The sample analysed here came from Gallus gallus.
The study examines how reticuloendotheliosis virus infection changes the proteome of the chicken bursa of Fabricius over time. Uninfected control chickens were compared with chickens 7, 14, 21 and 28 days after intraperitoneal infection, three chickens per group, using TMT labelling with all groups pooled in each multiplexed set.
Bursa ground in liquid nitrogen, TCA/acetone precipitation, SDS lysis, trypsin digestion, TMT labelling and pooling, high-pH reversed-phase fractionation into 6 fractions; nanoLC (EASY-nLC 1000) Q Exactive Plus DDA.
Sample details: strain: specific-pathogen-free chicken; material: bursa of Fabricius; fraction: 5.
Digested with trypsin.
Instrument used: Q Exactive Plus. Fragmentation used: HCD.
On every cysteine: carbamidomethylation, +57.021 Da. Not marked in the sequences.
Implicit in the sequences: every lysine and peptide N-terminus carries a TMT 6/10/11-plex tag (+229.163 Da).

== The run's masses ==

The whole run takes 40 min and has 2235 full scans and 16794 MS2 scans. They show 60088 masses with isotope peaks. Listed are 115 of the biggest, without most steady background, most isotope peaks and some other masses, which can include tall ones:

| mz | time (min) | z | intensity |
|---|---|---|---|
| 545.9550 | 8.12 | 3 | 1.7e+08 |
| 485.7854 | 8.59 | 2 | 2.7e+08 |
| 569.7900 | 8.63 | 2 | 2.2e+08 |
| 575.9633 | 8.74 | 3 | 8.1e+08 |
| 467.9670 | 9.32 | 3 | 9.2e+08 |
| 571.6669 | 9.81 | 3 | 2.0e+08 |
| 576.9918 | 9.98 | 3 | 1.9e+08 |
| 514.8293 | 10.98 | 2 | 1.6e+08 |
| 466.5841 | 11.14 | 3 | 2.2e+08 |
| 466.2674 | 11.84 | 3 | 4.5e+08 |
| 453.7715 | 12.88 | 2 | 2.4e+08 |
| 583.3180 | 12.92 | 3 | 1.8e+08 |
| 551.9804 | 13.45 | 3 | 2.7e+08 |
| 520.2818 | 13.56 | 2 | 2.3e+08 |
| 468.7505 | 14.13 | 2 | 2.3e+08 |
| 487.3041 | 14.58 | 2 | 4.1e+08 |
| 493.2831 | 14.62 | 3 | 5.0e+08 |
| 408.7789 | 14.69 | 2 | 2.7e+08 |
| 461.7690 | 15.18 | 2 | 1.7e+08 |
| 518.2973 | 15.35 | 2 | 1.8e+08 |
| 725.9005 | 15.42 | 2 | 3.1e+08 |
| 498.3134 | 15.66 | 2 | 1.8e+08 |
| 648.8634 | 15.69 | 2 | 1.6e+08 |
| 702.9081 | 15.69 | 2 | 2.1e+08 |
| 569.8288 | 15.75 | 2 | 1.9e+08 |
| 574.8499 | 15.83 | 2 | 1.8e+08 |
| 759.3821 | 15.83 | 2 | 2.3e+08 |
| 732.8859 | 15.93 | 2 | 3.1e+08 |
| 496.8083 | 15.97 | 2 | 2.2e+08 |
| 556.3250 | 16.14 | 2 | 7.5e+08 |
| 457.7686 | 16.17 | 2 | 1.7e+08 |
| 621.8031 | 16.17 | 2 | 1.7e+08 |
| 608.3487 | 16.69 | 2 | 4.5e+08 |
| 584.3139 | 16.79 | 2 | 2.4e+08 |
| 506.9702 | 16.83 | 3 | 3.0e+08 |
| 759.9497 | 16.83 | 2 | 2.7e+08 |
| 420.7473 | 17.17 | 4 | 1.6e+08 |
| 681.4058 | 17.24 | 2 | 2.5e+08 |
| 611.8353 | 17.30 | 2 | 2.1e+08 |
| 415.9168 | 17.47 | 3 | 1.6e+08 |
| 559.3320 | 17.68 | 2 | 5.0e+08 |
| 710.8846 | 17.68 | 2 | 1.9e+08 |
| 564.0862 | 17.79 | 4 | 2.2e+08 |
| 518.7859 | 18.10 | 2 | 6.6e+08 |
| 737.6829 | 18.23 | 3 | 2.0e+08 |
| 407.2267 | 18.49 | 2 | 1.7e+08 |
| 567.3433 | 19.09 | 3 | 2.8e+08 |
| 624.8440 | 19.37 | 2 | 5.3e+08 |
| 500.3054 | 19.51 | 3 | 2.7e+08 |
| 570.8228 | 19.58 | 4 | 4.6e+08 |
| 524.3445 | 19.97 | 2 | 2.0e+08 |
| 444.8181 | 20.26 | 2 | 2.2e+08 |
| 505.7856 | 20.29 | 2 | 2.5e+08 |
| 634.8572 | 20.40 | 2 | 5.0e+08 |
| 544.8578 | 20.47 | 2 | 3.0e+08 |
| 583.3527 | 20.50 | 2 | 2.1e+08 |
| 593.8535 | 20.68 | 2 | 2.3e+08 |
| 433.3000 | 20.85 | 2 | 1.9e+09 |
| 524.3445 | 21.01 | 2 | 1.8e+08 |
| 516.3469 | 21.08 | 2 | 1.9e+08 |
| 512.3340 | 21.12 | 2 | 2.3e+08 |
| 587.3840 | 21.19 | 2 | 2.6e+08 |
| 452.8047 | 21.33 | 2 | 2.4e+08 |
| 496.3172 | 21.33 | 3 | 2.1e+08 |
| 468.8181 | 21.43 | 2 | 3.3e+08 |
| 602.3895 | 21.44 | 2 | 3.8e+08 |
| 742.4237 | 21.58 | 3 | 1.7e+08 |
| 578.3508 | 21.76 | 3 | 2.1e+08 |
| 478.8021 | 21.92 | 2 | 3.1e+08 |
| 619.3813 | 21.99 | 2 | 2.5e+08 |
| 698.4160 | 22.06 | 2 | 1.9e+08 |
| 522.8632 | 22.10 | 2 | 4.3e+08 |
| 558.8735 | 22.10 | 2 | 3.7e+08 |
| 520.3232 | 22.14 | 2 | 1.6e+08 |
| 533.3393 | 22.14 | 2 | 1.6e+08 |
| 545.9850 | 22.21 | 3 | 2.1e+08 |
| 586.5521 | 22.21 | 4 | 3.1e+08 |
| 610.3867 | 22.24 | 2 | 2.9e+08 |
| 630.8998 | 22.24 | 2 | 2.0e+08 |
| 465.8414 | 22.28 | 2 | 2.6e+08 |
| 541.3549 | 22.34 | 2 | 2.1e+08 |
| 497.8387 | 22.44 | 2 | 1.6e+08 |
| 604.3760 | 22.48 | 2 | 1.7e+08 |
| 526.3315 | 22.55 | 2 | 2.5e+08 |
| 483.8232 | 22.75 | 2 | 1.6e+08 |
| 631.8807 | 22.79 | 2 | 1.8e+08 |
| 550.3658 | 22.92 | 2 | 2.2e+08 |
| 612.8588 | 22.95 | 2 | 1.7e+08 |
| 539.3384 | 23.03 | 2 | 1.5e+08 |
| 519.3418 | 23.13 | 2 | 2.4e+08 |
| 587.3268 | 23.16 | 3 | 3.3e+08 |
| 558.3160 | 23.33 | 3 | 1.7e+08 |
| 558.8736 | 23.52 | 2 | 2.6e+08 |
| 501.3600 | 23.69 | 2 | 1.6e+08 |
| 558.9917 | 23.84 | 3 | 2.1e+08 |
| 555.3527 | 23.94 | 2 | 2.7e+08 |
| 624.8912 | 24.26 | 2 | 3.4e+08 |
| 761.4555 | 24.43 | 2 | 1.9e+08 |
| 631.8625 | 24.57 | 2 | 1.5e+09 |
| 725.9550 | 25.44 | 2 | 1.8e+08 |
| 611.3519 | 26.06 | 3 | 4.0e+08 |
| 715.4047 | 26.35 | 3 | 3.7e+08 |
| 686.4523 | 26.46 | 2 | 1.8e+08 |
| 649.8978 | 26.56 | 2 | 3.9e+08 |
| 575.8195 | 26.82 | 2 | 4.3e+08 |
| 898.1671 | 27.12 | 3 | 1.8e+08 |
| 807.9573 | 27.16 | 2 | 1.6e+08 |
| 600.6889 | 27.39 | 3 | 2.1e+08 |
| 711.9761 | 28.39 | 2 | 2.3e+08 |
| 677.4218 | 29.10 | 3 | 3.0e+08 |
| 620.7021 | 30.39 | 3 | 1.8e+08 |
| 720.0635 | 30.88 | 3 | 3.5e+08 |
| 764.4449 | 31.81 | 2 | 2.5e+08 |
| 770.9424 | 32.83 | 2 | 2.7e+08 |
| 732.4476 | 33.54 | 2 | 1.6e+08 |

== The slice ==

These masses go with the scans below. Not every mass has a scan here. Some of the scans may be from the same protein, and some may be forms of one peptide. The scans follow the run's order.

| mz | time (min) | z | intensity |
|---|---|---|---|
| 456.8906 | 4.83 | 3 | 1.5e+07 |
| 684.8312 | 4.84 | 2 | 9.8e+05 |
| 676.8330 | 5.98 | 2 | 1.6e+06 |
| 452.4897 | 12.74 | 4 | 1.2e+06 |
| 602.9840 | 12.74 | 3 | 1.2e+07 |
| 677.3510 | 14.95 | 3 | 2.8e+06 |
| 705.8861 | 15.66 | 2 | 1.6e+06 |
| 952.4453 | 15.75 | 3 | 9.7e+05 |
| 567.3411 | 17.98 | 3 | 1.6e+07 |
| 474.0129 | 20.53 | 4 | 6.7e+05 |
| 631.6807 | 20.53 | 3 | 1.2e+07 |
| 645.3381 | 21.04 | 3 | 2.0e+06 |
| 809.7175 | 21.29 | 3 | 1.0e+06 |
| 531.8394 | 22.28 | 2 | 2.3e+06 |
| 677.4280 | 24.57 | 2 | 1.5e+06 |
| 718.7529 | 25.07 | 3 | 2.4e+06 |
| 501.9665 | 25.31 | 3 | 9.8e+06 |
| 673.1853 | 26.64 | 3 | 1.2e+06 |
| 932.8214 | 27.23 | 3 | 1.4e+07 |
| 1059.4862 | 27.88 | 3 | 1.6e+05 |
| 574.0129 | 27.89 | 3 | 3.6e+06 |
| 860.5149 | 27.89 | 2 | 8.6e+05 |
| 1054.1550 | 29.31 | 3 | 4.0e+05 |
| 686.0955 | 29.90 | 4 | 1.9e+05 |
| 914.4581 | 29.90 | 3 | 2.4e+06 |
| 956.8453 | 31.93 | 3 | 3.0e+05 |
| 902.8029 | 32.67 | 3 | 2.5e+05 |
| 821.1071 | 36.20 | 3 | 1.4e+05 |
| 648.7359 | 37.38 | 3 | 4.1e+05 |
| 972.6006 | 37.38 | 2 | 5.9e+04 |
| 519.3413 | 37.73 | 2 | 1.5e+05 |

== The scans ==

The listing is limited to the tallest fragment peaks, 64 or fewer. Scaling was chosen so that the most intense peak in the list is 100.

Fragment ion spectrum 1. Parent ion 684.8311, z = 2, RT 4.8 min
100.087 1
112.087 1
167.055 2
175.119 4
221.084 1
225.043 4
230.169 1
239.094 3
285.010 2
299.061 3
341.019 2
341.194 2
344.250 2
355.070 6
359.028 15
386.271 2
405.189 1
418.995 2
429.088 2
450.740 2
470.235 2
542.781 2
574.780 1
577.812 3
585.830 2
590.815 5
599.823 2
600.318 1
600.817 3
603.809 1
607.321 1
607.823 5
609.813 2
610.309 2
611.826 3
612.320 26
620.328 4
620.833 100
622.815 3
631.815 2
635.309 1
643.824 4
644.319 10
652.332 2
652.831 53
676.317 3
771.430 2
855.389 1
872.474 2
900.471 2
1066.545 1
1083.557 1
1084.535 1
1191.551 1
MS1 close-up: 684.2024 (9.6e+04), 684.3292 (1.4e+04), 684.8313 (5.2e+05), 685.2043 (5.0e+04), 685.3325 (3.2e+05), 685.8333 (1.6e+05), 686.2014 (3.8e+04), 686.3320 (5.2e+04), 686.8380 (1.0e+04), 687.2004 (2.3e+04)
Identified fragments: y1+ +R (175.119); b1+ +R (386.271); b4+ +QQE (771.430); b5+ +E (900.471); b5++ (450.740); y3-CH4SO+ (405.189); a5+ (872.474); precursor-CH4SO++ (652.831); precursor-NH3++ (676.317); imm. R-NH3 (112.087); whole tag (230.169)
Best candidate: RQQEEM(ox)M(ox)R
ID confidence: 90%

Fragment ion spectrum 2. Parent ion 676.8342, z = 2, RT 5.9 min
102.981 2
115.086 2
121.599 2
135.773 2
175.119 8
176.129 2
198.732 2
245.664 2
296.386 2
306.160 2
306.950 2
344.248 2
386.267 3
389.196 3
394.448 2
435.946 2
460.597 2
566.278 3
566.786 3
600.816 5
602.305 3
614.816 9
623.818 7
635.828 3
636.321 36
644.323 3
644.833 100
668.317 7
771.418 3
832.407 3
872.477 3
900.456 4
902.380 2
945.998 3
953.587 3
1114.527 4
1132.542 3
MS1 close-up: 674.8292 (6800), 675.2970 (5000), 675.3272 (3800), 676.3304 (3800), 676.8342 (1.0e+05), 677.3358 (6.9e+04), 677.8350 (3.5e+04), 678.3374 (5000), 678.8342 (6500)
Against scan 1, the neutral mass is about 15.99 Da lighter. Shared peaks include scan 1's b1+, b4+, b5+ and y1+.
Identified fragments: y1+ +R (175.119); y2+ +M (306.160); b1+ +R (386.267); b4+ +QQE (771.418); b5+ +E (900.456); y3-CH4SO+ (389.196); precursor-CH4SO++ (644.833); precursor-NH3++ (668.317)
Best candidate: RQQEEM(ox)MR
ID confidence: 80%
Also possible: RQQEEMM(ox)R (prob. 10%)
The peaks do not settle the modification site.

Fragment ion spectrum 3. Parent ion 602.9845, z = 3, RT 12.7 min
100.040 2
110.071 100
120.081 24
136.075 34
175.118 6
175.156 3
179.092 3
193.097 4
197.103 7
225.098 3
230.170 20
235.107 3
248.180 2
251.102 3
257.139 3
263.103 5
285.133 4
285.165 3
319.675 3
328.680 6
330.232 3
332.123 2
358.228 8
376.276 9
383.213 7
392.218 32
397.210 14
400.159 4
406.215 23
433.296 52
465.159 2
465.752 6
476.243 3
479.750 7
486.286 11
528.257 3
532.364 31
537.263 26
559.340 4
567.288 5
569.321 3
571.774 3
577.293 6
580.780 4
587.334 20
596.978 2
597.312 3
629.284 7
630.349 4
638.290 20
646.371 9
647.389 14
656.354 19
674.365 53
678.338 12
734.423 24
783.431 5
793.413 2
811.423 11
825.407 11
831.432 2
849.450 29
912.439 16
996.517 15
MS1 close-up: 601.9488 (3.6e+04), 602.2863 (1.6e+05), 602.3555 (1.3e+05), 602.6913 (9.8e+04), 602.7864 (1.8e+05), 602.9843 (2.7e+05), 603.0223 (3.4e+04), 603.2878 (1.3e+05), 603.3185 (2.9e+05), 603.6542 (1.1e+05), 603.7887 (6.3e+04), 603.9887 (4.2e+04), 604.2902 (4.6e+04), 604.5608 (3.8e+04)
Identified fragments: y1+ +K (376.276); y2+ +G (433.296); y3+ +V (532.364); y4+ +D (647.389); y5+ +S (734.423); y6+ +D (849.450); y7+ +F (996.517); y8++ +H (567.288); b1+ +Q (358.228); b2+ +Q (486.286); b3+ +T (587.334); b4+ +S (674.365); b5+ +H (811.423); b5++ (406.215); b6++ +F (479.750); b7++ +D (537.263); b8++ +S (580.780); b9++ +D (638.290); y6-H2O+ (831.432); b3-H2O+ (569.321); b4-H2O+ (656.354); b5-H2O+ (793.413); b5-H2O++ (397.210); b7-H2O++ (528.257); b8-H2O++ (571.774); b9-H2O++ (629.284); a1+ (330.232); a3+ (559.340); a4+ (646.371); a5+ (783.431); precursor-H2O+++ (596.978); precursor-NH3+++ (597.312); internal SH-CO (197.103); internal SH (225.098); internal FD-CO (235.107); internal HF-CO (257.139); internal FD (263.103); internal HF (285.133); internal HFD (400.159); internal FDSD (465.159); imm. H (110.071); imm. F (120.081); whole tag (230.170)
Best candidate: QQTSHFDSDVGK
ID confidence: 99%

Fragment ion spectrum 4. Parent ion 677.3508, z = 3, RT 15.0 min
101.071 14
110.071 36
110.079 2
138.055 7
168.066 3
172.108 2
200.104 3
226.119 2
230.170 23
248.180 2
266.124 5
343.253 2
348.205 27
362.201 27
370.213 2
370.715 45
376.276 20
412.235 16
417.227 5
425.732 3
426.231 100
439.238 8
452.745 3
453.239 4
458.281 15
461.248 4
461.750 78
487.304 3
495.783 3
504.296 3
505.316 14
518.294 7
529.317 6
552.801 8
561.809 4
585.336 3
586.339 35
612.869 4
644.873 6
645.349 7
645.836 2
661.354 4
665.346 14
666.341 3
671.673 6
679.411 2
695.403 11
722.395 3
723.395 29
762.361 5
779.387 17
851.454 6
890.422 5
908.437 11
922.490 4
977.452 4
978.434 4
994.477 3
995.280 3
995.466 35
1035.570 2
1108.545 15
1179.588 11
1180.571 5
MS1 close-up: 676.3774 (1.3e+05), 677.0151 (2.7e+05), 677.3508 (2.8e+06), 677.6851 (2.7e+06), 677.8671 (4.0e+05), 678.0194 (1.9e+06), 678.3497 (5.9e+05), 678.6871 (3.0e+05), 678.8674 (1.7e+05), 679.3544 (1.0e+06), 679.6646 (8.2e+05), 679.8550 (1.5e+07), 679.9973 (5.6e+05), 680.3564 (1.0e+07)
Identified fragments: y1+ +K (376.276); y2+ +E (505.316); y3+ +C (665.346); y4+ +N (779.387); y5+ +E (908.437); y6+ +S (995.466); y7+ +L (1108.545); y8+ +A (1179.588); b1+ +L (343.253); b2+ +D (458.281); b3+ +A (529.317); b4+ +G (586.339); b5+ +H (723.395); b5++ (362.201); b6+ +Q (851.454); b6++ (426.231); b7+ +A (922.490); b7++ (461.750); b8+ +L (1035.570); b8++ (518.294); b9++ +S (561.809); y2-H2O+ (487.304); y4-NH3+ (762.361); y5-H2O+ (890.422); y6-H2O+ (977.452); y6-NH3+ (978.434); b6-H2O++ (417.227); b7-H2O++ (452.745); b7-NH3++ (453.239); b9-H2O++ (552.801); a5+ (695.403); precursor-NH3+++ (671.673); internal QA-CO (172.108); internal QA (200.104); internal HQ (266.124); imm. Q (101.071); imm. H (110.071); whole tag (230.170)
Best candidate: LDAGHQALSENCEK
ID confidence: 99%

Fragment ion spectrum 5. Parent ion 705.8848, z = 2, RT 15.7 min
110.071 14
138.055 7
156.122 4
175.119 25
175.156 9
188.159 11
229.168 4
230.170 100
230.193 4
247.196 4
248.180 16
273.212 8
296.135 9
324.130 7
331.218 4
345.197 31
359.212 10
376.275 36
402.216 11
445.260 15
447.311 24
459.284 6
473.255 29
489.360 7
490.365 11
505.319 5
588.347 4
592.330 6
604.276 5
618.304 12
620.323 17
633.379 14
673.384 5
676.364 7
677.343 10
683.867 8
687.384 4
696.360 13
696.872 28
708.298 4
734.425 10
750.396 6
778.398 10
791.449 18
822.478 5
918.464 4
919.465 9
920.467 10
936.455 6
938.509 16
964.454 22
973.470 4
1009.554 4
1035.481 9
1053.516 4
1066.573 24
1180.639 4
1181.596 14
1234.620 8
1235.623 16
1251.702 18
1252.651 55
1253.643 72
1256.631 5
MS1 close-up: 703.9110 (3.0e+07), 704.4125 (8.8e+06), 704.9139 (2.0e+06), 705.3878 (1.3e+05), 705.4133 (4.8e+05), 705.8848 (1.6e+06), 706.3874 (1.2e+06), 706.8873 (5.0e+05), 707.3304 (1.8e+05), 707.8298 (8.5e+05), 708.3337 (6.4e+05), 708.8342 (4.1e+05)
Identified fragments: y1+ +K (376.275); y2+ +A (447.311); y4+ +GE (633.379); y5+ +T (734.425); y6+ +G (791.449); y7+ +F (938.509); y8+ +A (1009.554); y9+ +G (1066.573); b1+ +D (345.197); b2+ +G (402.216); b3+ +A (473.255); b4+ +F (620.323); b5+ +G (677.343); b6+ +T (778.398); b8+ +GE (964.454); b9+ +A (1035.481); a3+ (445.260); a4+ (592.330); a6+ (750.396); a8+ (936.455); precursor-H2O++ (696.872); whole tag (230.170)
Best candidate: DGAFGTGEAK
ID confidence: 99%

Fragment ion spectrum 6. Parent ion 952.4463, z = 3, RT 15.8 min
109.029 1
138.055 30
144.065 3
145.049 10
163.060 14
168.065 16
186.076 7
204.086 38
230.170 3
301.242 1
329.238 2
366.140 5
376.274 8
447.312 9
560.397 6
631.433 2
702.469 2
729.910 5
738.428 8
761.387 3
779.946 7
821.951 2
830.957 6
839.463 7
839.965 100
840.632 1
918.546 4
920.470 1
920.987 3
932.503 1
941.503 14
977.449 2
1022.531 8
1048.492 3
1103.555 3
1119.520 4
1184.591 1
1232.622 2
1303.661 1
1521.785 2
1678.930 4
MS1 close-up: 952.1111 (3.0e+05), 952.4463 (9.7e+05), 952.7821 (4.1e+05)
Identified fragments: y1+ +K (376.274); y2+ +A (447.312); y3+ +L (560.397); y4+ +A (631.433); y5+ +A (702.469); y7+ +SE (918.546); b1+ +V (329.238); a1+ (301.242); ox HexNAc fragment (138.055); ox HexNAc fragment (144.065); ox HexNAc-2H2O (168.065); ox HexNAc-H2O (186.076); ox HexNAc (204.086); ox HexHexNAc (366.140); Y0++ (738.428); Y1++ (839.965); Y2++ (941.503); Y3++ (1022.531); Y4++ (1103.555); Y5++ (1184.591); Y1+ (1678.930); whole tag (230.170)
Best candidate: VN(HexNAc2Hex6)DSEAALAK picked at isotope +1
ID confidence: 90%

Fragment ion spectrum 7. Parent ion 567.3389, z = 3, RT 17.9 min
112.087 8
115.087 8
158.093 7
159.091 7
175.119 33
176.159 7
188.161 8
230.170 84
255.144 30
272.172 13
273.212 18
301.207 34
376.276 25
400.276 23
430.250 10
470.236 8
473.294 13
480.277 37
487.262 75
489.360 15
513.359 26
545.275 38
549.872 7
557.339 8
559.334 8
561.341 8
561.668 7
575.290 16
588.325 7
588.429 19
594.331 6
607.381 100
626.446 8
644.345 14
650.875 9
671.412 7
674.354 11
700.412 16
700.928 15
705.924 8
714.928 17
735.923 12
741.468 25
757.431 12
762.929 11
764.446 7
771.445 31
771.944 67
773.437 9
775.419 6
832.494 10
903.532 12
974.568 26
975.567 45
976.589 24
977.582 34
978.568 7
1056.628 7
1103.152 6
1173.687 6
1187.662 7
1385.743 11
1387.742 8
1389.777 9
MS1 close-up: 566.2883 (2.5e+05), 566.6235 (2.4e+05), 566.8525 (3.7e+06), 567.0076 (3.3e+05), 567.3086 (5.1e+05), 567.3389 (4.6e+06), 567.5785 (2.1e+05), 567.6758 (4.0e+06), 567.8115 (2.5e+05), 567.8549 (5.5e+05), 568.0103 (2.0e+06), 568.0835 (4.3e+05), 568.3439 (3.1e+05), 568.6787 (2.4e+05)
Identified fragments: y1+ +R (175.119); y2+ +P (272.172); y4+ +QS (487.262); y6++ +KD (480.277); y8+ +ID (1187.662); y8++ (594.331); y9++ +L (650.875); y10++ +V (700.412); b1+ +A (301.207); b2+ +V (400.276); b3+ +L (513.359); b4+ +I (626.446); b5+ +D (741.468); b6++ +K (549.872); b7++ +D (607.381); b8++ +Q (671.412); b9++ +S (714.928); y1-NH3+ (158.093); y2-NH3+ (255.144); y4-NH3+ (470.236); b9-H2O++ (705.924); a1+ (273.212); precursor-H2O+++ (561.341); precursor-NH3+++ (561.668); internal DK (473.294); imm. R-NH3 (112.087); whole tag (230.170)
Best candidate: AVLIDKDQSPR
ID confidence: 90%

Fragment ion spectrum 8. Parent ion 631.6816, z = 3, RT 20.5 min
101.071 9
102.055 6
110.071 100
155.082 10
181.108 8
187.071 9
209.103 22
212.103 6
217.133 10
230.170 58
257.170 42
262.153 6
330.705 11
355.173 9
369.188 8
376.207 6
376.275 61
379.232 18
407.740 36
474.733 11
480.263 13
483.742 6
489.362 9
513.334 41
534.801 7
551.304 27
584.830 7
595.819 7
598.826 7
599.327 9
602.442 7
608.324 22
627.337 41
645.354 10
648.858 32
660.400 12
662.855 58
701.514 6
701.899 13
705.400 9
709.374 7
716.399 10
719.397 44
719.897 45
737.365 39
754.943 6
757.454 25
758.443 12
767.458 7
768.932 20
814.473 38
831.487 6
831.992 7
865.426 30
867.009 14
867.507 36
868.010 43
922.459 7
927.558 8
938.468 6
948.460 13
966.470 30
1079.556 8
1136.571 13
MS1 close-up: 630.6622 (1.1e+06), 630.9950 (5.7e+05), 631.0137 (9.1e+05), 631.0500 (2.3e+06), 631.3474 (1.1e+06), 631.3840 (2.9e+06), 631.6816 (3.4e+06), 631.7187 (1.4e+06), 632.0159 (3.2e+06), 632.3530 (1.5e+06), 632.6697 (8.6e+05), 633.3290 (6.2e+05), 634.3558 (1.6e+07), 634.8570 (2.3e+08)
Identified fragments: y1+ +K (376.275); y2+ +H (513.334); y2++ (257.170); y3+ +F (660.400); y3++ (330.705); y4+ +P (757.454); y4++ (379.232); y5+ +G (814.473); y5++ (407.740); y6+ +L (927.558); b2+ +SY (480.263); b3+ +A (551.304); b4+ +G (608.324); b5+ +E (737.365); b6+ +Q (865.426); b7+ +T (966.470); b8+ +L (1079.556); b9+ +G (1136.571); y10-H2O++ (662.855); b7-H2O+ (948.460); a5+ (709.374); internal GP (155.082); internal GE (187.071); imm. Q (101.071); imm. E (102.055); imm. H (110.071); whole tag (230.170)
Best candidate: SYAGEQTLGPFHK
ID confidence: 99%

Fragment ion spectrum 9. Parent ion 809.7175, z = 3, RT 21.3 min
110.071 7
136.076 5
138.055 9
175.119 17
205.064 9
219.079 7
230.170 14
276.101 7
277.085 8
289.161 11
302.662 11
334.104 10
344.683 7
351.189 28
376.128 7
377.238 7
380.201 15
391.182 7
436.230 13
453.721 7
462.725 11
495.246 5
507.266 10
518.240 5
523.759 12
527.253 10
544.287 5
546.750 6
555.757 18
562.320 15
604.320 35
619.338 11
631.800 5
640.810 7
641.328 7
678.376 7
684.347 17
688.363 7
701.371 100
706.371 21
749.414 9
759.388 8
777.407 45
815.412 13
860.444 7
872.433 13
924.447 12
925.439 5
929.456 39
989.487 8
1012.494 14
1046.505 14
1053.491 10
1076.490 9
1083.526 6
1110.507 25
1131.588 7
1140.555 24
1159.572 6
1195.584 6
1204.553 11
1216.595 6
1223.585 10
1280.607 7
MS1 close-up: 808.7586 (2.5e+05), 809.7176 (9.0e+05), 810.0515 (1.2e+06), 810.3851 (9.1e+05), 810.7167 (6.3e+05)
Identified fragments: y1+ +R (175.119); y2+ +N (289.161); y3+ +F (436.230); y4+ +A (507.266); y5+ +P (604.320); y5++ (302.662); y6+ +P (701.371); y6++ (351.189); y7+ +N (815.412); y8+ +G (872.433); y9+ +G (929.456); y10+ +M(ox) (1076.490); y12+ +GA (1204.553); b1+ +F (377.238); b3+ +GQ (562.320); b4+ +G (619.338); b5+ +S (706.371); b6+ +A (777.407); b7+ +M(ox) (924.447); b8+ +E (1053.491); b9+ +G (1110.507); b10+ +L (1223.585); b11+ +G (1280.607); y6-NH3+ (684.347); y10-CH4SO+ (1012.494); y11-CH4SO+ (1083.526); y12-CH4SO+ (1140.555); b5-H2O+ (688.363); b7-CH4SO+ (860.444); b8-CH4SO+ (989.487); b9-CH4SO+ (1046.505); a5+ (678.376); a6+ (749.414); internal M(ox)G (205.064); internal AM(ox) (219.079); internal GAM(ox) (276.101); internal M(ox)E (277.085); internal M(ox)EG (334.104); internal M(ox)GGN (376.128); whole tag (230.170)
Best candidate: FGQGSAM(ox)EGLGAM(ox)GGNPPAFNR
ID confidence: 99%

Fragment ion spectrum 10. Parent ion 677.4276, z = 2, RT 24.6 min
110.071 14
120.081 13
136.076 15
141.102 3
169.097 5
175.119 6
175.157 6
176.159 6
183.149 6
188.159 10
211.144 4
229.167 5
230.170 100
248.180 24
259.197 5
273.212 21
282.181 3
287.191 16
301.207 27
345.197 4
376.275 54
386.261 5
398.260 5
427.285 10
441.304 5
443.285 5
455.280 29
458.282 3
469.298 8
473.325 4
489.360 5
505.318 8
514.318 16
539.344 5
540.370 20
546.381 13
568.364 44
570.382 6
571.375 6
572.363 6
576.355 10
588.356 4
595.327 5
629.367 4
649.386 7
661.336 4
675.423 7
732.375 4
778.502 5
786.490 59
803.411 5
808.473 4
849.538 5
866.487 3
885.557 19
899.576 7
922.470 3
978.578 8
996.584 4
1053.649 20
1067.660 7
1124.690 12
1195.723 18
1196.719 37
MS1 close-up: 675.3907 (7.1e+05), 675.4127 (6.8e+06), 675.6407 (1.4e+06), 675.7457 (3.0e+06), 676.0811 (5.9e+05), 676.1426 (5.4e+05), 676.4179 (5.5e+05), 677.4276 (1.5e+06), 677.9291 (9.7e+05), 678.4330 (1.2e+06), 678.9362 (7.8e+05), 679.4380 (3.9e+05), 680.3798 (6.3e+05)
Identified fragments: y1+ +K (376.275); y2+ +E (505.318); y3+ +A (576.355); y5+ +PL (786.490); y6+ +L (899.576); y8+ +PA (1067.660); b1+ +G (287.191); b3+ +PA (455.280); b4+ +L (568.364); b6+ +PL (778.502); b7+ +A (849.538); b8+ +E (978.578); a1+ (259.197); a3+ (427.285); a4+ (540.370); internal PAL (282.181); whole tag (230.170)
Best candidate: GPALPLAEK
ID confidence: 75%

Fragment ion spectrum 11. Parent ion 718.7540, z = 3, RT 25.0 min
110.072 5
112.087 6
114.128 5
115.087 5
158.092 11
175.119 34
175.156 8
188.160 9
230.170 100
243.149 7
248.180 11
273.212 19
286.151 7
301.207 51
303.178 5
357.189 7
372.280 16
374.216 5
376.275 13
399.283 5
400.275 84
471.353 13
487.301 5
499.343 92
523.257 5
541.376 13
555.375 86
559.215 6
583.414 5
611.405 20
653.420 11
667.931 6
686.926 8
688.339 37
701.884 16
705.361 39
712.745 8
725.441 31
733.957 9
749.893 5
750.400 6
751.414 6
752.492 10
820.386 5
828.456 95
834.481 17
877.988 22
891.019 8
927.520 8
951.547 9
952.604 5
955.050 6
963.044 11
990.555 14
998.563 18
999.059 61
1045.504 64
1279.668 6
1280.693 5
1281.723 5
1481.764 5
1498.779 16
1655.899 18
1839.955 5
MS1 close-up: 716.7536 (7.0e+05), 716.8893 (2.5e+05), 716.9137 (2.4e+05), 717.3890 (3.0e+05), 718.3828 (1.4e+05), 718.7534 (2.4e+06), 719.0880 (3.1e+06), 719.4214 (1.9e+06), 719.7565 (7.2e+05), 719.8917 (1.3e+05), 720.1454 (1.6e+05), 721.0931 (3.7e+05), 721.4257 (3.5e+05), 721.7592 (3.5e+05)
Identified fragments: y1+ +R (175.119); y3+ +GA (303.178); y4+ +A (374.216); y5+ +I (487.301); y6+ +W(diox) (705.361); y7+ +D (820.386); y9+ +PQ (1045.504); y9++ (523.257); y10++ +K (701.884); y11++ +V (751.414); y13+ +PG (1655.899); y13++ (828.456); y14++ +V (877.988); y15++ +V (927.520); b1+ +A (301.207); b2+ +V (400.275); b3+ +V (499.343); b5+ +PG (653.420); b6+ +V (752.492); b7++ +K (555.375); b9++ +PQ (667.931); b10++ +D (725.441); b11++ +W(diox) (834.481); b12++ +I (891.019); b14++ +AG (955.050); b15++ +A (990.555); y1-NH3+ (158.092); y3-NH3+ (286.151); y4-NH3+ (357.189); y6-NH3+ (688.339); a1+ (273.212); a2+ (372.280); a3+ (471.353); precursor-H2O+++ (712.745); internal PQDW(diox) (559.215); internal PGVK (611.405); imm. R-NH3 (112.087); whole tag (230.170)
Best candidate: AVVPGVKPQDW(diox)IAGAR
ID confidence: 90%

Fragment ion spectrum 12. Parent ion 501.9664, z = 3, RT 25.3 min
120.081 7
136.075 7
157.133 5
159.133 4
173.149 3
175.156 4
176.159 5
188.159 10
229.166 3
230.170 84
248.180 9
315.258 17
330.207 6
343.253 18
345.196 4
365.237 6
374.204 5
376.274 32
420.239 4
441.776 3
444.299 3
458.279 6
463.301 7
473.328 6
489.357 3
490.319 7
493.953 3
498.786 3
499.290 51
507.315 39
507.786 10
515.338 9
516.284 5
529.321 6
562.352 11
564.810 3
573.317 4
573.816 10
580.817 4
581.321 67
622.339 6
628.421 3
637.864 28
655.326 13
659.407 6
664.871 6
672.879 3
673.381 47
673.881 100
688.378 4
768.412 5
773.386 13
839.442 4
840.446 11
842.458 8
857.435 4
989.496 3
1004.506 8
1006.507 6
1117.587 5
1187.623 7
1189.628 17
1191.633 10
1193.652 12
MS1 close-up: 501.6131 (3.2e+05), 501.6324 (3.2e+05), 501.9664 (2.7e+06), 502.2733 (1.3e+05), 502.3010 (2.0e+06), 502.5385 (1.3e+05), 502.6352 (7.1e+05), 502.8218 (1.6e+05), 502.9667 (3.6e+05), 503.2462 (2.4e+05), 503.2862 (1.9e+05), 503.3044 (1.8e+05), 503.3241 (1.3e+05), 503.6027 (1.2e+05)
Identified fragments: nothing assigned
Best candidate: no reliable match

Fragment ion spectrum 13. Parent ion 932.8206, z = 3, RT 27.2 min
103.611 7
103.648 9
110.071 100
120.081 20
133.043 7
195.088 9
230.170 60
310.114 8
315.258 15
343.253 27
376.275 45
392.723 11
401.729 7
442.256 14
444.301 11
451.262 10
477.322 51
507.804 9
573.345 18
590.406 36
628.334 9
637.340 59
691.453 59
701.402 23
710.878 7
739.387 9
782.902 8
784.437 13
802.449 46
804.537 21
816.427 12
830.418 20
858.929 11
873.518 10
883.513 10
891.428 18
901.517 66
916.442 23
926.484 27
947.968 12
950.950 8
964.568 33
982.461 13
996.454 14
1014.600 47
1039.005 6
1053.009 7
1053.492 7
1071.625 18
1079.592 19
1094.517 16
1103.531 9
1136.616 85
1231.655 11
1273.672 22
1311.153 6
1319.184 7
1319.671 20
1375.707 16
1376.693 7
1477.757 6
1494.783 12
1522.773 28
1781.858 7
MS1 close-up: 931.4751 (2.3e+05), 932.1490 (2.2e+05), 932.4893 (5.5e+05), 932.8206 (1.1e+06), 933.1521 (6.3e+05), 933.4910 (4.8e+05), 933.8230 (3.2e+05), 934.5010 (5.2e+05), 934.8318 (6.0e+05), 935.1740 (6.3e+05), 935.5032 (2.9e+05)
Identified fragments: y1+ +K (376.275); y2+ +T (477.322); y3+ +L (590.406); y4+ +T (691.453); y5+ +L (804.537); y6+ +C (964.568); y7+ +D (1079.592); y8+ +G (1136.616); y9+ +H (1273.672); y9++ (637.340); y10++ +F (710.878); y11+ +G (1477.757); y11++ (739.387); y12++ +S (782.902); y14+ +GC (1781.858); y14++ (891.428); y15++ +I (947.968); b1+ +L (343.253); b2+ +T (444.301); b3+ +E (573.345); b4+ +Q (701.402); b5+ +T (802.449); b6+ +V (901.517); b7+ +I (1014.600); b8+ +G (1071.625); b9+ +C (1231.655); b11+ +SG (1375.707); b12+ +F (1522.773); b13++ +H (830.418); b14++ +G (858.929); b15++ +D (916.442); b16++ +C (996.454); b17++ +L (1053.009); b18++ +T (1103.531); y9-H2O++ (628.334); b5-H2O+ (784.437); b6-H2O+ (883.513); b18-H2O++ (1094.517); a1+ (315.258); a6+ (873.518); a12+ (1494.783); precursor-H2O+++ (926.484); internal HG (195.088); internal HGD (310.114); imm. H (110.071); imm. F (120.081); imm. C(cam) (133.043); whole tag (230.170)
Best candidate: LTEQTVIGCSGFHGDCLTLTK picked at isotope +1
ID confidence: 99%

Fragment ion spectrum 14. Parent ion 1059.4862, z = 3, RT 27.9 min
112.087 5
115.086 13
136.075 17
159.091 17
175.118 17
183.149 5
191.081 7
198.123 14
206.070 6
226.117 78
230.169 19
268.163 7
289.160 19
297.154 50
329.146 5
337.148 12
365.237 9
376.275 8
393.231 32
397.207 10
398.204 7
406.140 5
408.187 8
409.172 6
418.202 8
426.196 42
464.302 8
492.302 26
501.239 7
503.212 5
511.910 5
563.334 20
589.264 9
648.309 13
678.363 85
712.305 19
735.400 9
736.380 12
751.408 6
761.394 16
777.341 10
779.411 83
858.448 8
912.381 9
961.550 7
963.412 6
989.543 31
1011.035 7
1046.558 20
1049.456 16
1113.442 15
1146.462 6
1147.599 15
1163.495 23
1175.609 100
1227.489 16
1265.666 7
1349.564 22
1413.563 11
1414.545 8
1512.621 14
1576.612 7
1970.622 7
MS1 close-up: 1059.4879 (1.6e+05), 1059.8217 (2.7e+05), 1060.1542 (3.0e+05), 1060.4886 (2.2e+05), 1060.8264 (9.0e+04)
Identified fragments: y1+ +R (175.118); y2+ +N (289.160); y3+ +E (418.202); y5+ +FM(ox) (712.305); y7+ +AE (912.381); y9+ +SN (1113.442); y10+ +N (1227.489); y11+ +W (1413.563); b1+ +Y (393.231); b2+ +V (492.302); b3+ +A (563.334); b4+ +D (678.363); b5+ +T (779.411); b7+ +PL (989.543); b8+ +G (1046.558); b9+ +E (1175.609); y4-CH4SO+ (501.239); y5-CH4SO+ (648.309); y9-CH4SO+ (1049.456); y10-CH4SO+ (1163.495); b5-H2O+ (761.394); b6-H2O+ (858.448); a1+ (365.237); a2+ (464.302); a5+ (751.408); a7+ (961.550); internal PQ-CO (198.123); internal PQ (226.117); internal PLG (268.163); internal PQA (297.154); internal QAE (329.146); internal PLGE (397.207); internal EPQA (426.196); imm. R-NH3 (112.087); imm. Y (136.075); imm. W (159.091); whole tag (230.169)
Best candidate: YVADTPLGEPQAEYWNSNAEFM(ox)ENR
ID confidence: 99%

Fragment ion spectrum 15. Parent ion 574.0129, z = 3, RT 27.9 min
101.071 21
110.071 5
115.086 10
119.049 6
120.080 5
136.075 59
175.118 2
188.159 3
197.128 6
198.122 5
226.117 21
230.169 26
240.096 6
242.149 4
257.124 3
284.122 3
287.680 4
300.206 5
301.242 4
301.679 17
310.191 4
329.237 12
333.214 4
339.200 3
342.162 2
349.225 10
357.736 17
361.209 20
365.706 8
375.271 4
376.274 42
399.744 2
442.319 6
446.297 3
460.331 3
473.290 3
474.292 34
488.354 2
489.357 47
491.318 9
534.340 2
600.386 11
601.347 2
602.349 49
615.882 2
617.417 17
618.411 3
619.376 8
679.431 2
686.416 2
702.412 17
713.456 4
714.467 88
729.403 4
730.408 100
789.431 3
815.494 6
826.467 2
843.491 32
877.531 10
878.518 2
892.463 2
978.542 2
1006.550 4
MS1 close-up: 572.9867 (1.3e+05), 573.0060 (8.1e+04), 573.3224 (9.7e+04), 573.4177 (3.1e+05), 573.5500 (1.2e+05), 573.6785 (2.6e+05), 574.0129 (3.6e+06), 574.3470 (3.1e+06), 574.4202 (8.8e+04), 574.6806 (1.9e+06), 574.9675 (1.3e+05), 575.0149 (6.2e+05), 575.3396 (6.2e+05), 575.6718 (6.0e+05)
Identified fragments: y1+ +K (376.274); y2+ +I (489.357); y3+ +Q (617.417); y4+ +P (714.467); y4++ (357.736); y5+ +Y (877.531); b1+ +M (361.209); b2+ +I (474.292); b3+ +Q (602.349); b4+ +Q (730.408); b5+ +I (843.491); b6+ +Y (1006.550); y3-NH3+ (600.386); y4-NH3++ (349.225); b5-NH3+ (826.467); a1+ (333.214); a2+ (446.297); a4+ (702.412); a5+ (815.494); internal PQ-CO (198.122); internal PQ (226.117); internal IQ (242.149); internal QQ (257.124); internal PQI (339.200); imm. Q (101.071); imm. Y (136.075); whole tag (230.169)
Best candidate: MIQQIYPQIK
ID confidence: 99%

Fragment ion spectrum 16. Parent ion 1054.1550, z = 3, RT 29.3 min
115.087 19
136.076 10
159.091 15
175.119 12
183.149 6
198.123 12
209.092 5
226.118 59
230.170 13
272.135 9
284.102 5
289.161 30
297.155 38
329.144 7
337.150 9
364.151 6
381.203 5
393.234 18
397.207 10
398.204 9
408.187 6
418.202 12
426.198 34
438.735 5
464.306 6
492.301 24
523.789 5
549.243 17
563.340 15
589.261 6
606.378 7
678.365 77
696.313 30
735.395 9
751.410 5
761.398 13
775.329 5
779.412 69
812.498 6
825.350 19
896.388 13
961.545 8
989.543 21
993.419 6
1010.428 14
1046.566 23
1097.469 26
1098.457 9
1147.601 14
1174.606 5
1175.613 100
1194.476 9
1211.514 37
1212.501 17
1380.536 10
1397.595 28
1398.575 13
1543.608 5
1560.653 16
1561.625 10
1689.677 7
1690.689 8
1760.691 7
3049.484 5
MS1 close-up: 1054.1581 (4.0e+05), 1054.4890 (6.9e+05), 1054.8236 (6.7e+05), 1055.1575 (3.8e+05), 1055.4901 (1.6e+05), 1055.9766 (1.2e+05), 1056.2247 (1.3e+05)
Relative to scan 14, the neutral mass is about 15.99 Da lighter. Shared peaks include that scan's b4+, b5+, b7+, b8+, b9+, y1+, y2+ and y3+. Shifted by that mass: scan 14's y5+ to 696.313, y7+ to 896.388, y9+ to 1097.469, y10+ to 1211.514, y11+ to 1397.595.
Identified fragments: y1+ +R (175.119); y2+ +N (289.161); y3+ +E (418.202); y4+ +M (549.243); y5+ +F (696.313); y6+ +E (825.350); y7+ +A (896.388); y8+ +N (1010.428); y9+ +S (1097.469); y10+ +N (1211.514); y11+ +W (1397.595); y12+ +Y (1560.653); y13+ +E (1689.677); y16++ +PQA (993.419); b1+ +Y (393.234); b2+ +V (492.301); b3+ +A (563.340); b4+ +D (678.365); b5+ +T (779.412); b7+ +PL (989.543); b8+ +G (1046.566); b9+ +E (1175.613); y2-NH3+ (272.135); y10-NH3+ (1194.476); y12-NH3+ (1543.608); b5-H2O+ (761.398); a2+ (464.306); internal PQ-CO (198.123); internal PQ (226.118); internal PQA (297.155); internal QAE (329.144); internal AEY (364.151); internal PLGE (397.207); internal EPQA (426.198); internal PQAEY (589.261); imm. Y (136.076); imm. W (159.091); whole tag (230.170); y13+ isotope (1690.689)
Best candidate: YVADTPLGEPQAEYWNSNAEFMENR
ID confidence: 99%

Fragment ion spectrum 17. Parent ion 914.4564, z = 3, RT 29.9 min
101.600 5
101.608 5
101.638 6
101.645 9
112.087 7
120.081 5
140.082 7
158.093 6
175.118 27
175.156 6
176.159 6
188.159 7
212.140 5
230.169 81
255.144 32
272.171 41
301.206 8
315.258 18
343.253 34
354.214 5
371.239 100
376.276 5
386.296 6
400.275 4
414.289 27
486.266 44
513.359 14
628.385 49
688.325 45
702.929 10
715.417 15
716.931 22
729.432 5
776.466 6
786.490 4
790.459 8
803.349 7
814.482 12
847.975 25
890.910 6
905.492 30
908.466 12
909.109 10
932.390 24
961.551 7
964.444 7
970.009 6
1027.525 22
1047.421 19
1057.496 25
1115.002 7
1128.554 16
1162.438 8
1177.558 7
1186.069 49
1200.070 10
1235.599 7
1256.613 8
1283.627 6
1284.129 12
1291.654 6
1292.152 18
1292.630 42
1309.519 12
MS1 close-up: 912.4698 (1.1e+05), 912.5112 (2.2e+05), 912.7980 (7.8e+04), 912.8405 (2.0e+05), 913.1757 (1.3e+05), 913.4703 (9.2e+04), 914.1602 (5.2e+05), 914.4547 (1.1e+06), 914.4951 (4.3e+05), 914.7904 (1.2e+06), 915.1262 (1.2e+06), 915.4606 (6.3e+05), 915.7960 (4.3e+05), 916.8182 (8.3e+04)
Identified fragments: y1+ +R (175.118); y2+ +P (272.171); y3+ +V (371.239); y4+ +D (486.266); y6+ +SD (688.325); y7+ +D (803.349); y8+ +E (932.390); y9+ +D (1047.421); y10+ +D (1162.438); y11+ +F (1309.519); y13++ +NK (890.910); y14++ +F (964.444); y16++ +SV (1057.496); y17++ +D (1115.002); y19++ +AV (1200.070); b1+ +L (343.253); b2+ +A (414.289); b3+ +V (513.359); b4+ +D (628.385); b5+ +S (715.417); b6+ +V (814.482); b7+ +F (961.551); b9++ +NK (716.931); b10++ +F (790.459); b11++ +D (847.975); b12++ +D (905.492); b13++ +E (970.009); b14++ +D (1027.525); b16++ +SD (1128.554); b17++ +D (1186.069); b18++ +V (1235.599); b19++ +P (1284.129); y1-NH3+ (158.093); y2-NH3+ (255.144); y3-NH3+ (354.214); b17-NH3++ (1177.558); a1+ (315.258); a2+ (386.296); a6+ (786.490); imm. R-NH3 (112.087); imm. F (120.081); whole tag (230.169)
Best candidate: LAVDSVFNKFDDEDSDDVPR
ID confidence: 99%

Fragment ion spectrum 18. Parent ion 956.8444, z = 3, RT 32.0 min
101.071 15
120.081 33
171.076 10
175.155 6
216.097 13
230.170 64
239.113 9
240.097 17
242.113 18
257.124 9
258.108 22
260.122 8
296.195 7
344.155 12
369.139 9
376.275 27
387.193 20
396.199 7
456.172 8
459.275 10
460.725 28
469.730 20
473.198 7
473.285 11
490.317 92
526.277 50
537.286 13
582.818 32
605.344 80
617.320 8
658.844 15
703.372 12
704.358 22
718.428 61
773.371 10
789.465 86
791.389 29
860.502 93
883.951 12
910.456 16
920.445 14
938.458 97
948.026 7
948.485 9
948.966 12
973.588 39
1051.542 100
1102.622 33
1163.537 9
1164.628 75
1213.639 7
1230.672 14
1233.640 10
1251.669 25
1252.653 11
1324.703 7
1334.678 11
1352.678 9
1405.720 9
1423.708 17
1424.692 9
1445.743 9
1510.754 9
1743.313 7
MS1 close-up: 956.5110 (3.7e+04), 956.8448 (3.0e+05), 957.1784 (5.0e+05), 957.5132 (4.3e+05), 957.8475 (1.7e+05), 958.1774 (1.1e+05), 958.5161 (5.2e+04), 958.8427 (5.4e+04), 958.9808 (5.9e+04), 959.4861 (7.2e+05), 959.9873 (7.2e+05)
Identified fragments: y1+ +K (376.275); y2+ +N (490.317); y3+ +D (605.344); y4+ +L (718.428); y5+ +A (789.465); y6+ +A (860.502); y7+ +I (973.588); y8+ +E (1102.622); b2+ +TQ (459.275); b4+ +MN (704.358); b5+ +S (791.389); b6+ +F (938.458); b7+ +L (1051.542); b8+ +L (1164.628); b6-H2O+ (920.445); b9-H2O+ (1233.640); b11-H2O+ (1405.720); internal SQ (216.097); internal QE-H2O (240.097); internal STA-H2O (242.113); internal QQ (257.124); internal QE (258.108); internal STA (260.122); internal SQQ (344.155); internal SQQE (473.198); imm. Q (101.071); imm. F (120.081); whole tag (230.170)
Best candidate: TQMNSFLLSTASQQEIAALDNK
ID confidence: 99%

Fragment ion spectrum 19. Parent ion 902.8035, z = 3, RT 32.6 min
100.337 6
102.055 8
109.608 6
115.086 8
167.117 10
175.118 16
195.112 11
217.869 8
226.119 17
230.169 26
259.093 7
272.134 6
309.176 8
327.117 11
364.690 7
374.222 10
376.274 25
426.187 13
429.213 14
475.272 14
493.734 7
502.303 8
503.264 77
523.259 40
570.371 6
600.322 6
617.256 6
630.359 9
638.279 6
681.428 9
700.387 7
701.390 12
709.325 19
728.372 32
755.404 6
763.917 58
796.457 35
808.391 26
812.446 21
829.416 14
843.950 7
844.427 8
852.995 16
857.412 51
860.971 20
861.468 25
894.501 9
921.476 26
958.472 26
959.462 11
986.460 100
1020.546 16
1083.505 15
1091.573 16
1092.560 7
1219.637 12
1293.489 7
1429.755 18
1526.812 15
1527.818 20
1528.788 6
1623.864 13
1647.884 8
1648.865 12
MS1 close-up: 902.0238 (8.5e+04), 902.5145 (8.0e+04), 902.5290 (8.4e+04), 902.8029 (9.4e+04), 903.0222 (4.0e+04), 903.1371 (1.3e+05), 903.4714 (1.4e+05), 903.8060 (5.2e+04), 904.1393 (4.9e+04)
Identified fragments: y1+ +R (175.118); y4+ +SFN (523.259); y5+ +D (638.279); y6+ +A (709.325); y7+ +V (808.391); y8+ +L (921.476); y9+ +V (1020.546); y10+ +A (1091.573); y11+ +Q (1219.637); y13+ +PL (1429.755); y14+ +P (1526.812); y14++ (763.917); y15+ +P (1623.864); y15++ (812.446); y16++ +P (860.971); b2+ +GS (374.222); b3+ +E (503.264); b4+ +P (600.322); b5+ +Q (728.372); b6+ +E (857.412); b7+ +E (986.460); b8+ +P (1083.505); y2-NH3+ (272.134); y14-NH3++ (755.404); a3+ (475.272); a6+ (829.416); internal PP-CO (167.117); internal PP (195.112); internal PQ (226.119); internal EE (259.093); internal PPPPL (502.303); internal PPPPLQ (630.359); imm. E (102.055); whole tag (230.169); y16++ isotope (861.468); y14+ isotope (1527.818)
Best candidate: GSEPQEEPPPPLQAVLVADSFNR
ID confidence: 99%

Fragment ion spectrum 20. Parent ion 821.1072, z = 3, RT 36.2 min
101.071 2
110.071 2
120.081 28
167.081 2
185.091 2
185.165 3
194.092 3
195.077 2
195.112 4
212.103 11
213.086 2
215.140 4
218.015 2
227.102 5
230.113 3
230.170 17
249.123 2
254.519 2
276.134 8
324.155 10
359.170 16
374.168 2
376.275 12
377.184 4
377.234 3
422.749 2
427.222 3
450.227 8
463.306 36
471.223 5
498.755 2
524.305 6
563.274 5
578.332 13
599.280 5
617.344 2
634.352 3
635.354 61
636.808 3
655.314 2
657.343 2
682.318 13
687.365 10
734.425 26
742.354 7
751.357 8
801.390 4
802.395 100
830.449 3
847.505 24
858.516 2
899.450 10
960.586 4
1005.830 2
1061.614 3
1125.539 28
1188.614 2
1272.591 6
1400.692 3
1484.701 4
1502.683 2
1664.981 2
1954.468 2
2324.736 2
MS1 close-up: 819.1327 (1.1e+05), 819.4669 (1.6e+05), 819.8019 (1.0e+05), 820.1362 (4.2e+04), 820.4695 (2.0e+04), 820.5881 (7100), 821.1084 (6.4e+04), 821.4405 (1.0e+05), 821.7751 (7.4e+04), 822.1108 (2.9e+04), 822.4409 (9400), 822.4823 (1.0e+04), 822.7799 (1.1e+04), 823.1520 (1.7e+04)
Identified fragments: y1+ +K (376.275); y2+ +S (463.306); y3+ +D (578.332); y4+ +G (635.354); y5+ +V (734.425); y6+ +L (847.505); y7+ +I (960.586); y13++ (830.449); b1+ +F (377.234); b2+ +F (524.305); b3+ +Y (687.365); b4+ +D (802.395); b5+ +P (899.450); b7+ +PE (1125.539); y4-H2O+ (617.344); b10-NH3+ (1484.701); internal DP-CO (185.091); internal PP (195.112); internal QT-H2O (212.103); internal DP (213.086); internal TI (215.140); internal PE (227.102); internal QT (230.113); internal FQ (276.134); internal PPE (324.155); internal PEF (374.168); internal PPEF (471.223); internal PPEFQ (599.280); imm. Q (101.071); imm. F (120.081); whole tag (230.170)
Best candidate: FFYDPPEFQTILVGDSK
ID confidence: 99%

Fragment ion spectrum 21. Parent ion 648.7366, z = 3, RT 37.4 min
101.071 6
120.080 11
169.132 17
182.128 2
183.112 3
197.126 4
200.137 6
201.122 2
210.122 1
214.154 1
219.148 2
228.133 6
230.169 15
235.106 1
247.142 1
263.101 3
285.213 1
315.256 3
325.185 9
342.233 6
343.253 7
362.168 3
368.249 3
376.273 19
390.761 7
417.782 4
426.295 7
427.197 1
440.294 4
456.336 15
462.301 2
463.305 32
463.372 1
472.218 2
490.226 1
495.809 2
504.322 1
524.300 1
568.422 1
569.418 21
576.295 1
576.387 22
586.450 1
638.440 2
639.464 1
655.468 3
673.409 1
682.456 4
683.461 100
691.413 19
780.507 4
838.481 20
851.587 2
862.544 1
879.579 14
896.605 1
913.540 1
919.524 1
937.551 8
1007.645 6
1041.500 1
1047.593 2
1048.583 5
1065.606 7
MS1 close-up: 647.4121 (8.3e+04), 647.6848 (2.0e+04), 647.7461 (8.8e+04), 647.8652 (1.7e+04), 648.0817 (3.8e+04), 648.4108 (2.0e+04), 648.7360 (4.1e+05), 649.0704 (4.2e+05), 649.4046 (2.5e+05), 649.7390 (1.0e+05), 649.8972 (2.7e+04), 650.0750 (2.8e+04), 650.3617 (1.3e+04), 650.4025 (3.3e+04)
Identified fragments: y1+ +K (376.273); y2+ +S (463.305); y3+ +L (576.387); y4+ +D (691.413); y5+ +F (838.481); y6+ +V (937.551); y7+ +Q (1065.606); b1+ +I (343.253); b2+ +L (456.336); b3+ +L (569.418); b4+ +N (683.461); b5+ +P (780.507); b6+ +V (879.579); b7+ +Q (1007.645); y4-H2O+ (673.409); y7-H2O+ (1047.593); y7-NH3+ (1048.583); y7-H2O++ (524.300); a1+ (315.256); a4+ (655.468); a6+ (851.587); internal PV-CO (169.132); internal LS-H2O (183.112); internal PV (197.126); internal LN-CO (200.137); internal LS (201.122); internal VF-CO (219.148); internal LN (228.133); internal FD-CO (235.106); internal VF (247.142); internal FD (263.101); internal LNP (325.185); internal VFD (362.168); internal QVFD (490.226); imm. Q (101.071); imm. F (120.080); whole tag (230.169)
Best candidate: ILLNPVQVFDLSK
ID confidence: 99%

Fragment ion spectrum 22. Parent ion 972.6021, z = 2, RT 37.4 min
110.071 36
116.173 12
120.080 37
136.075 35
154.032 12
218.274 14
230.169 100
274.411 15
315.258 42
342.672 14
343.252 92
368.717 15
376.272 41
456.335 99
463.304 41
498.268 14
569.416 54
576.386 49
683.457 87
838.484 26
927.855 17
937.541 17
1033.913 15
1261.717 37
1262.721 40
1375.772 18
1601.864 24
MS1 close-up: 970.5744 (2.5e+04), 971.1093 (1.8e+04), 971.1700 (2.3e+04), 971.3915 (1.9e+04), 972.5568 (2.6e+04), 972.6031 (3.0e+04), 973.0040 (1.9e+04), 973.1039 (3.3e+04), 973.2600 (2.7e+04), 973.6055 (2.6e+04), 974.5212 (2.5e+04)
Same neutral mass as scan 21, in a different charge state and at about the same time. Recurring here: that scan's b2+, b3+, b4+, y1+, y2+, y3+, y5+ and y6+.
Identified fragments: y1+ +K (376.272); y2+ +S (463.304); y3+ +L (576.386); y5+ +FD (838.484); y6+ +V (937.541); y9+ +PVQ (1261.717); y10+ +N (1375.772); b1+ +I (343.252); b2+ +L (456.335); b3+ +L (569.416); b4+ +N (683.457); a1+ (315.258); imm. F (120.080); whole tag (230.169); y9+ isotope (1262.721)
Best candidate: ILLNPVQVFDLSK
ID confidence: 99%

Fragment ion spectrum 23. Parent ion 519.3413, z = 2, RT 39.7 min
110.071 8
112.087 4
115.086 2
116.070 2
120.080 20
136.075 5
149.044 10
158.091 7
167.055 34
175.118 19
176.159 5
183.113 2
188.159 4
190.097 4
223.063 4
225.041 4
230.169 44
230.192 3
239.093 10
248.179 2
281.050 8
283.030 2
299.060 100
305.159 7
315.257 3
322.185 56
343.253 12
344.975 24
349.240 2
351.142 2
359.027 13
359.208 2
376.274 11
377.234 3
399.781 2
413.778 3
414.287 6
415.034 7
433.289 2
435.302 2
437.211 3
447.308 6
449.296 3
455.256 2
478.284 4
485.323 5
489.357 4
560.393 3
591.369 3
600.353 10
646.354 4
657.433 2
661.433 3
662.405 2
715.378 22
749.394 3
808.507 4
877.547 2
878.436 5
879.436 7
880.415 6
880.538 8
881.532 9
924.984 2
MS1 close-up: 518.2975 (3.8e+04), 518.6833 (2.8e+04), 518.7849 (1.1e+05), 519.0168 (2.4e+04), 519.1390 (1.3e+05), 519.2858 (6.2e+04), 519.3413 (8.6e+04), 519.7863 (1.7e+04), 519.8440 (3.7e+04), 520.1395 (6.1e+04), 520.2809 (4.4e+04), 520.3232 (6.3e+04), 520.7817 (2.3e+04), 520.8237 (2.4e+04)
Identified fragments: nothing assigned
Best candidate: none found

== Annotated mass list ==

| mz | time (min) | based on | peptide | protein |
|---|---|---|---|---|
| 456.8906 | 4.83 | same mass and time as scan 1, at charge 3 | RQQEEM(ox)M(ox)R | NONO |
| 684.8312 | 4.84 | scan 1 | RQQEEM(ox)M(ox)R | NONO |
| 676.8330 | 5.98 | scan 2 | RQQEEM(ox)MR (site uncertain) | NONO |
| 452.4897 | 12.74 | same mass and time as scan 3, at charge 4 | QQTSHFDSDVGK | B-LB |
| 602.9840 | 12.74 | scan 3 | QQTSHFDSDVGK | B-LB |
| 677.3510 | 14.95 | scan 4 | LDAGHQALSENCEK | TP53BP1 |
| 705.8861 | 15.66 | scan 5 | DGAFGTGEAK | TP53BP1 |
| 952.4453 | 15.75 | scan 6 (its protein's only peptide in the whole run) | VN(HexNAc2Hex6)DSEAALAK picked at isotope +1 | CREG1 (rests on one peptide) |
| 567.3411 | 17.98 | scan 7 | AVLIDKDQSPR | HIBCH |
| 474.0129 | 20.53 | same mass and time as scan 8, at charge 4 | SYAGEQTLGPFHK | SMC4 |
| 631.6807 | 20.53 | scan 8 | SYAGEQTLGPFHK | SMC4 |
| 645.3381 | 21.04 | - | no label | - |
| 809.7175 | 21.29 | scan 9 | FGQGSAM(ox)EGLGAM(ox)GGNPPAFNR | NONO |
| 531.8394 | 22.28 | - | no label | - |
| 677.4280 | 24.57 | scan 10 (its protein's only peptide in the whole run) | GPALPLAEK (uncertain) | FUT11, if the peptide is right (rests on one peptide) |
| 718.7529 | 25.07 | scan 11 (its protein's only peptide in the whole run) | AVVPGVKPQDW(diox)IAGAR | EMC7 (rests on one peptide) |
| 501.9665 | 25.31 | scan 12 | no label | - |
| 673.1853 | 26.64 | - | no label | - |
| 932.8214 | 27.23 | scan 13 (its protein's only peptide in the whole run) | LTEQTVIGCSGFHGDCLTLTK picked at isotope +1 | PSMB1 (rests on one peptide) |
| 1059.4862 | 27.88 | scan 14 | YVADTPLGEPQAEYWNSNAEFM(ox)ENR | a variant or close relative of B-LB |
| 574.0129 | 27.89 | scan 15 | MIQQIYPQIK | HIBCH |
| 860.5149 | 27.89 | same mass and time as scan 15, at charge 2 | MIQQIYPQIK | HIBCH |
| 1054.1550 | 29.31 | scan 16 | YVADTPLGEPQAEYWNSNAEFMENR | a variant or close relative of B-LB |
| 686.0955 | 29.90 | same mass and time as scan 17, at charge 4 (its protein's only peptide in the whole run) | LAVDSVFNKFDDEDSDDVPR | RBM25 (rests on one peptide) |
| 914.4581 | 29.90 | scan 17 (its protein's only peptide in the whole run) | LAVDSVFNKFDDEDSDDVPR | RBM25 (rests on one peptide) |
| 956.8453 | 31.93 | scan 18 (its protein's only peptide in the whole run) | TQMNSFLLSTASQQEIAALDNK | SMARCD1 (rests on one peptide) |
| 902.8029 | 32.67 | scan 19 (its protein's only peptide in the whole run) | GSEPQEEPPPPLQAVLVADSFNR | EIF2B5 (rests on one peptide) |
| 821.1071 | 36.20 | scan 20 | FFYDPPEFQTILVGDSK | HPF1 |
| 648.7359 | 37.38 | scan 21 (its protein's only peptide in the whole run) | ILLNPVQVFDLSK | DGKE (rests on one peptide) |
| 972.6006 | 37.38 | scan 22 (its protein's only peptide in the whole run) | ILLNPVQVFDLSK | DGKE (rests on one peptide) |
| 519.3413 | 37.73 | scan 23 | no label | - |

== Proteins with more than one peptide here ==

- Scans 1, 2 and 9: 2 peptides of Non-POU domain-containing octamer-binding protein (NONO, A0A8V0YZ19). These scans cover residues 398-405 and 478-499 of its 514 residues.
- Scans 3, 14 and 16: 2 peptides of MHC class II antigen beta chain (B-LB, F1C6X1) or of its close relatives.
- Scans 4 and 5: 2 peptides of TP53-binding protein 1 (TP53BP1, A0A8V0X611). These scans cover residues 512-525 and 682-691 of its 1900 residues.
- Scans 7 and 15: 2 peptides of 3-hydroxyisobutyryl-CoA hydrolase, mitochondrial (HIBCH, Q5ZJ60). These scans cover residues 63-72 and 347-357 of its 385 residues.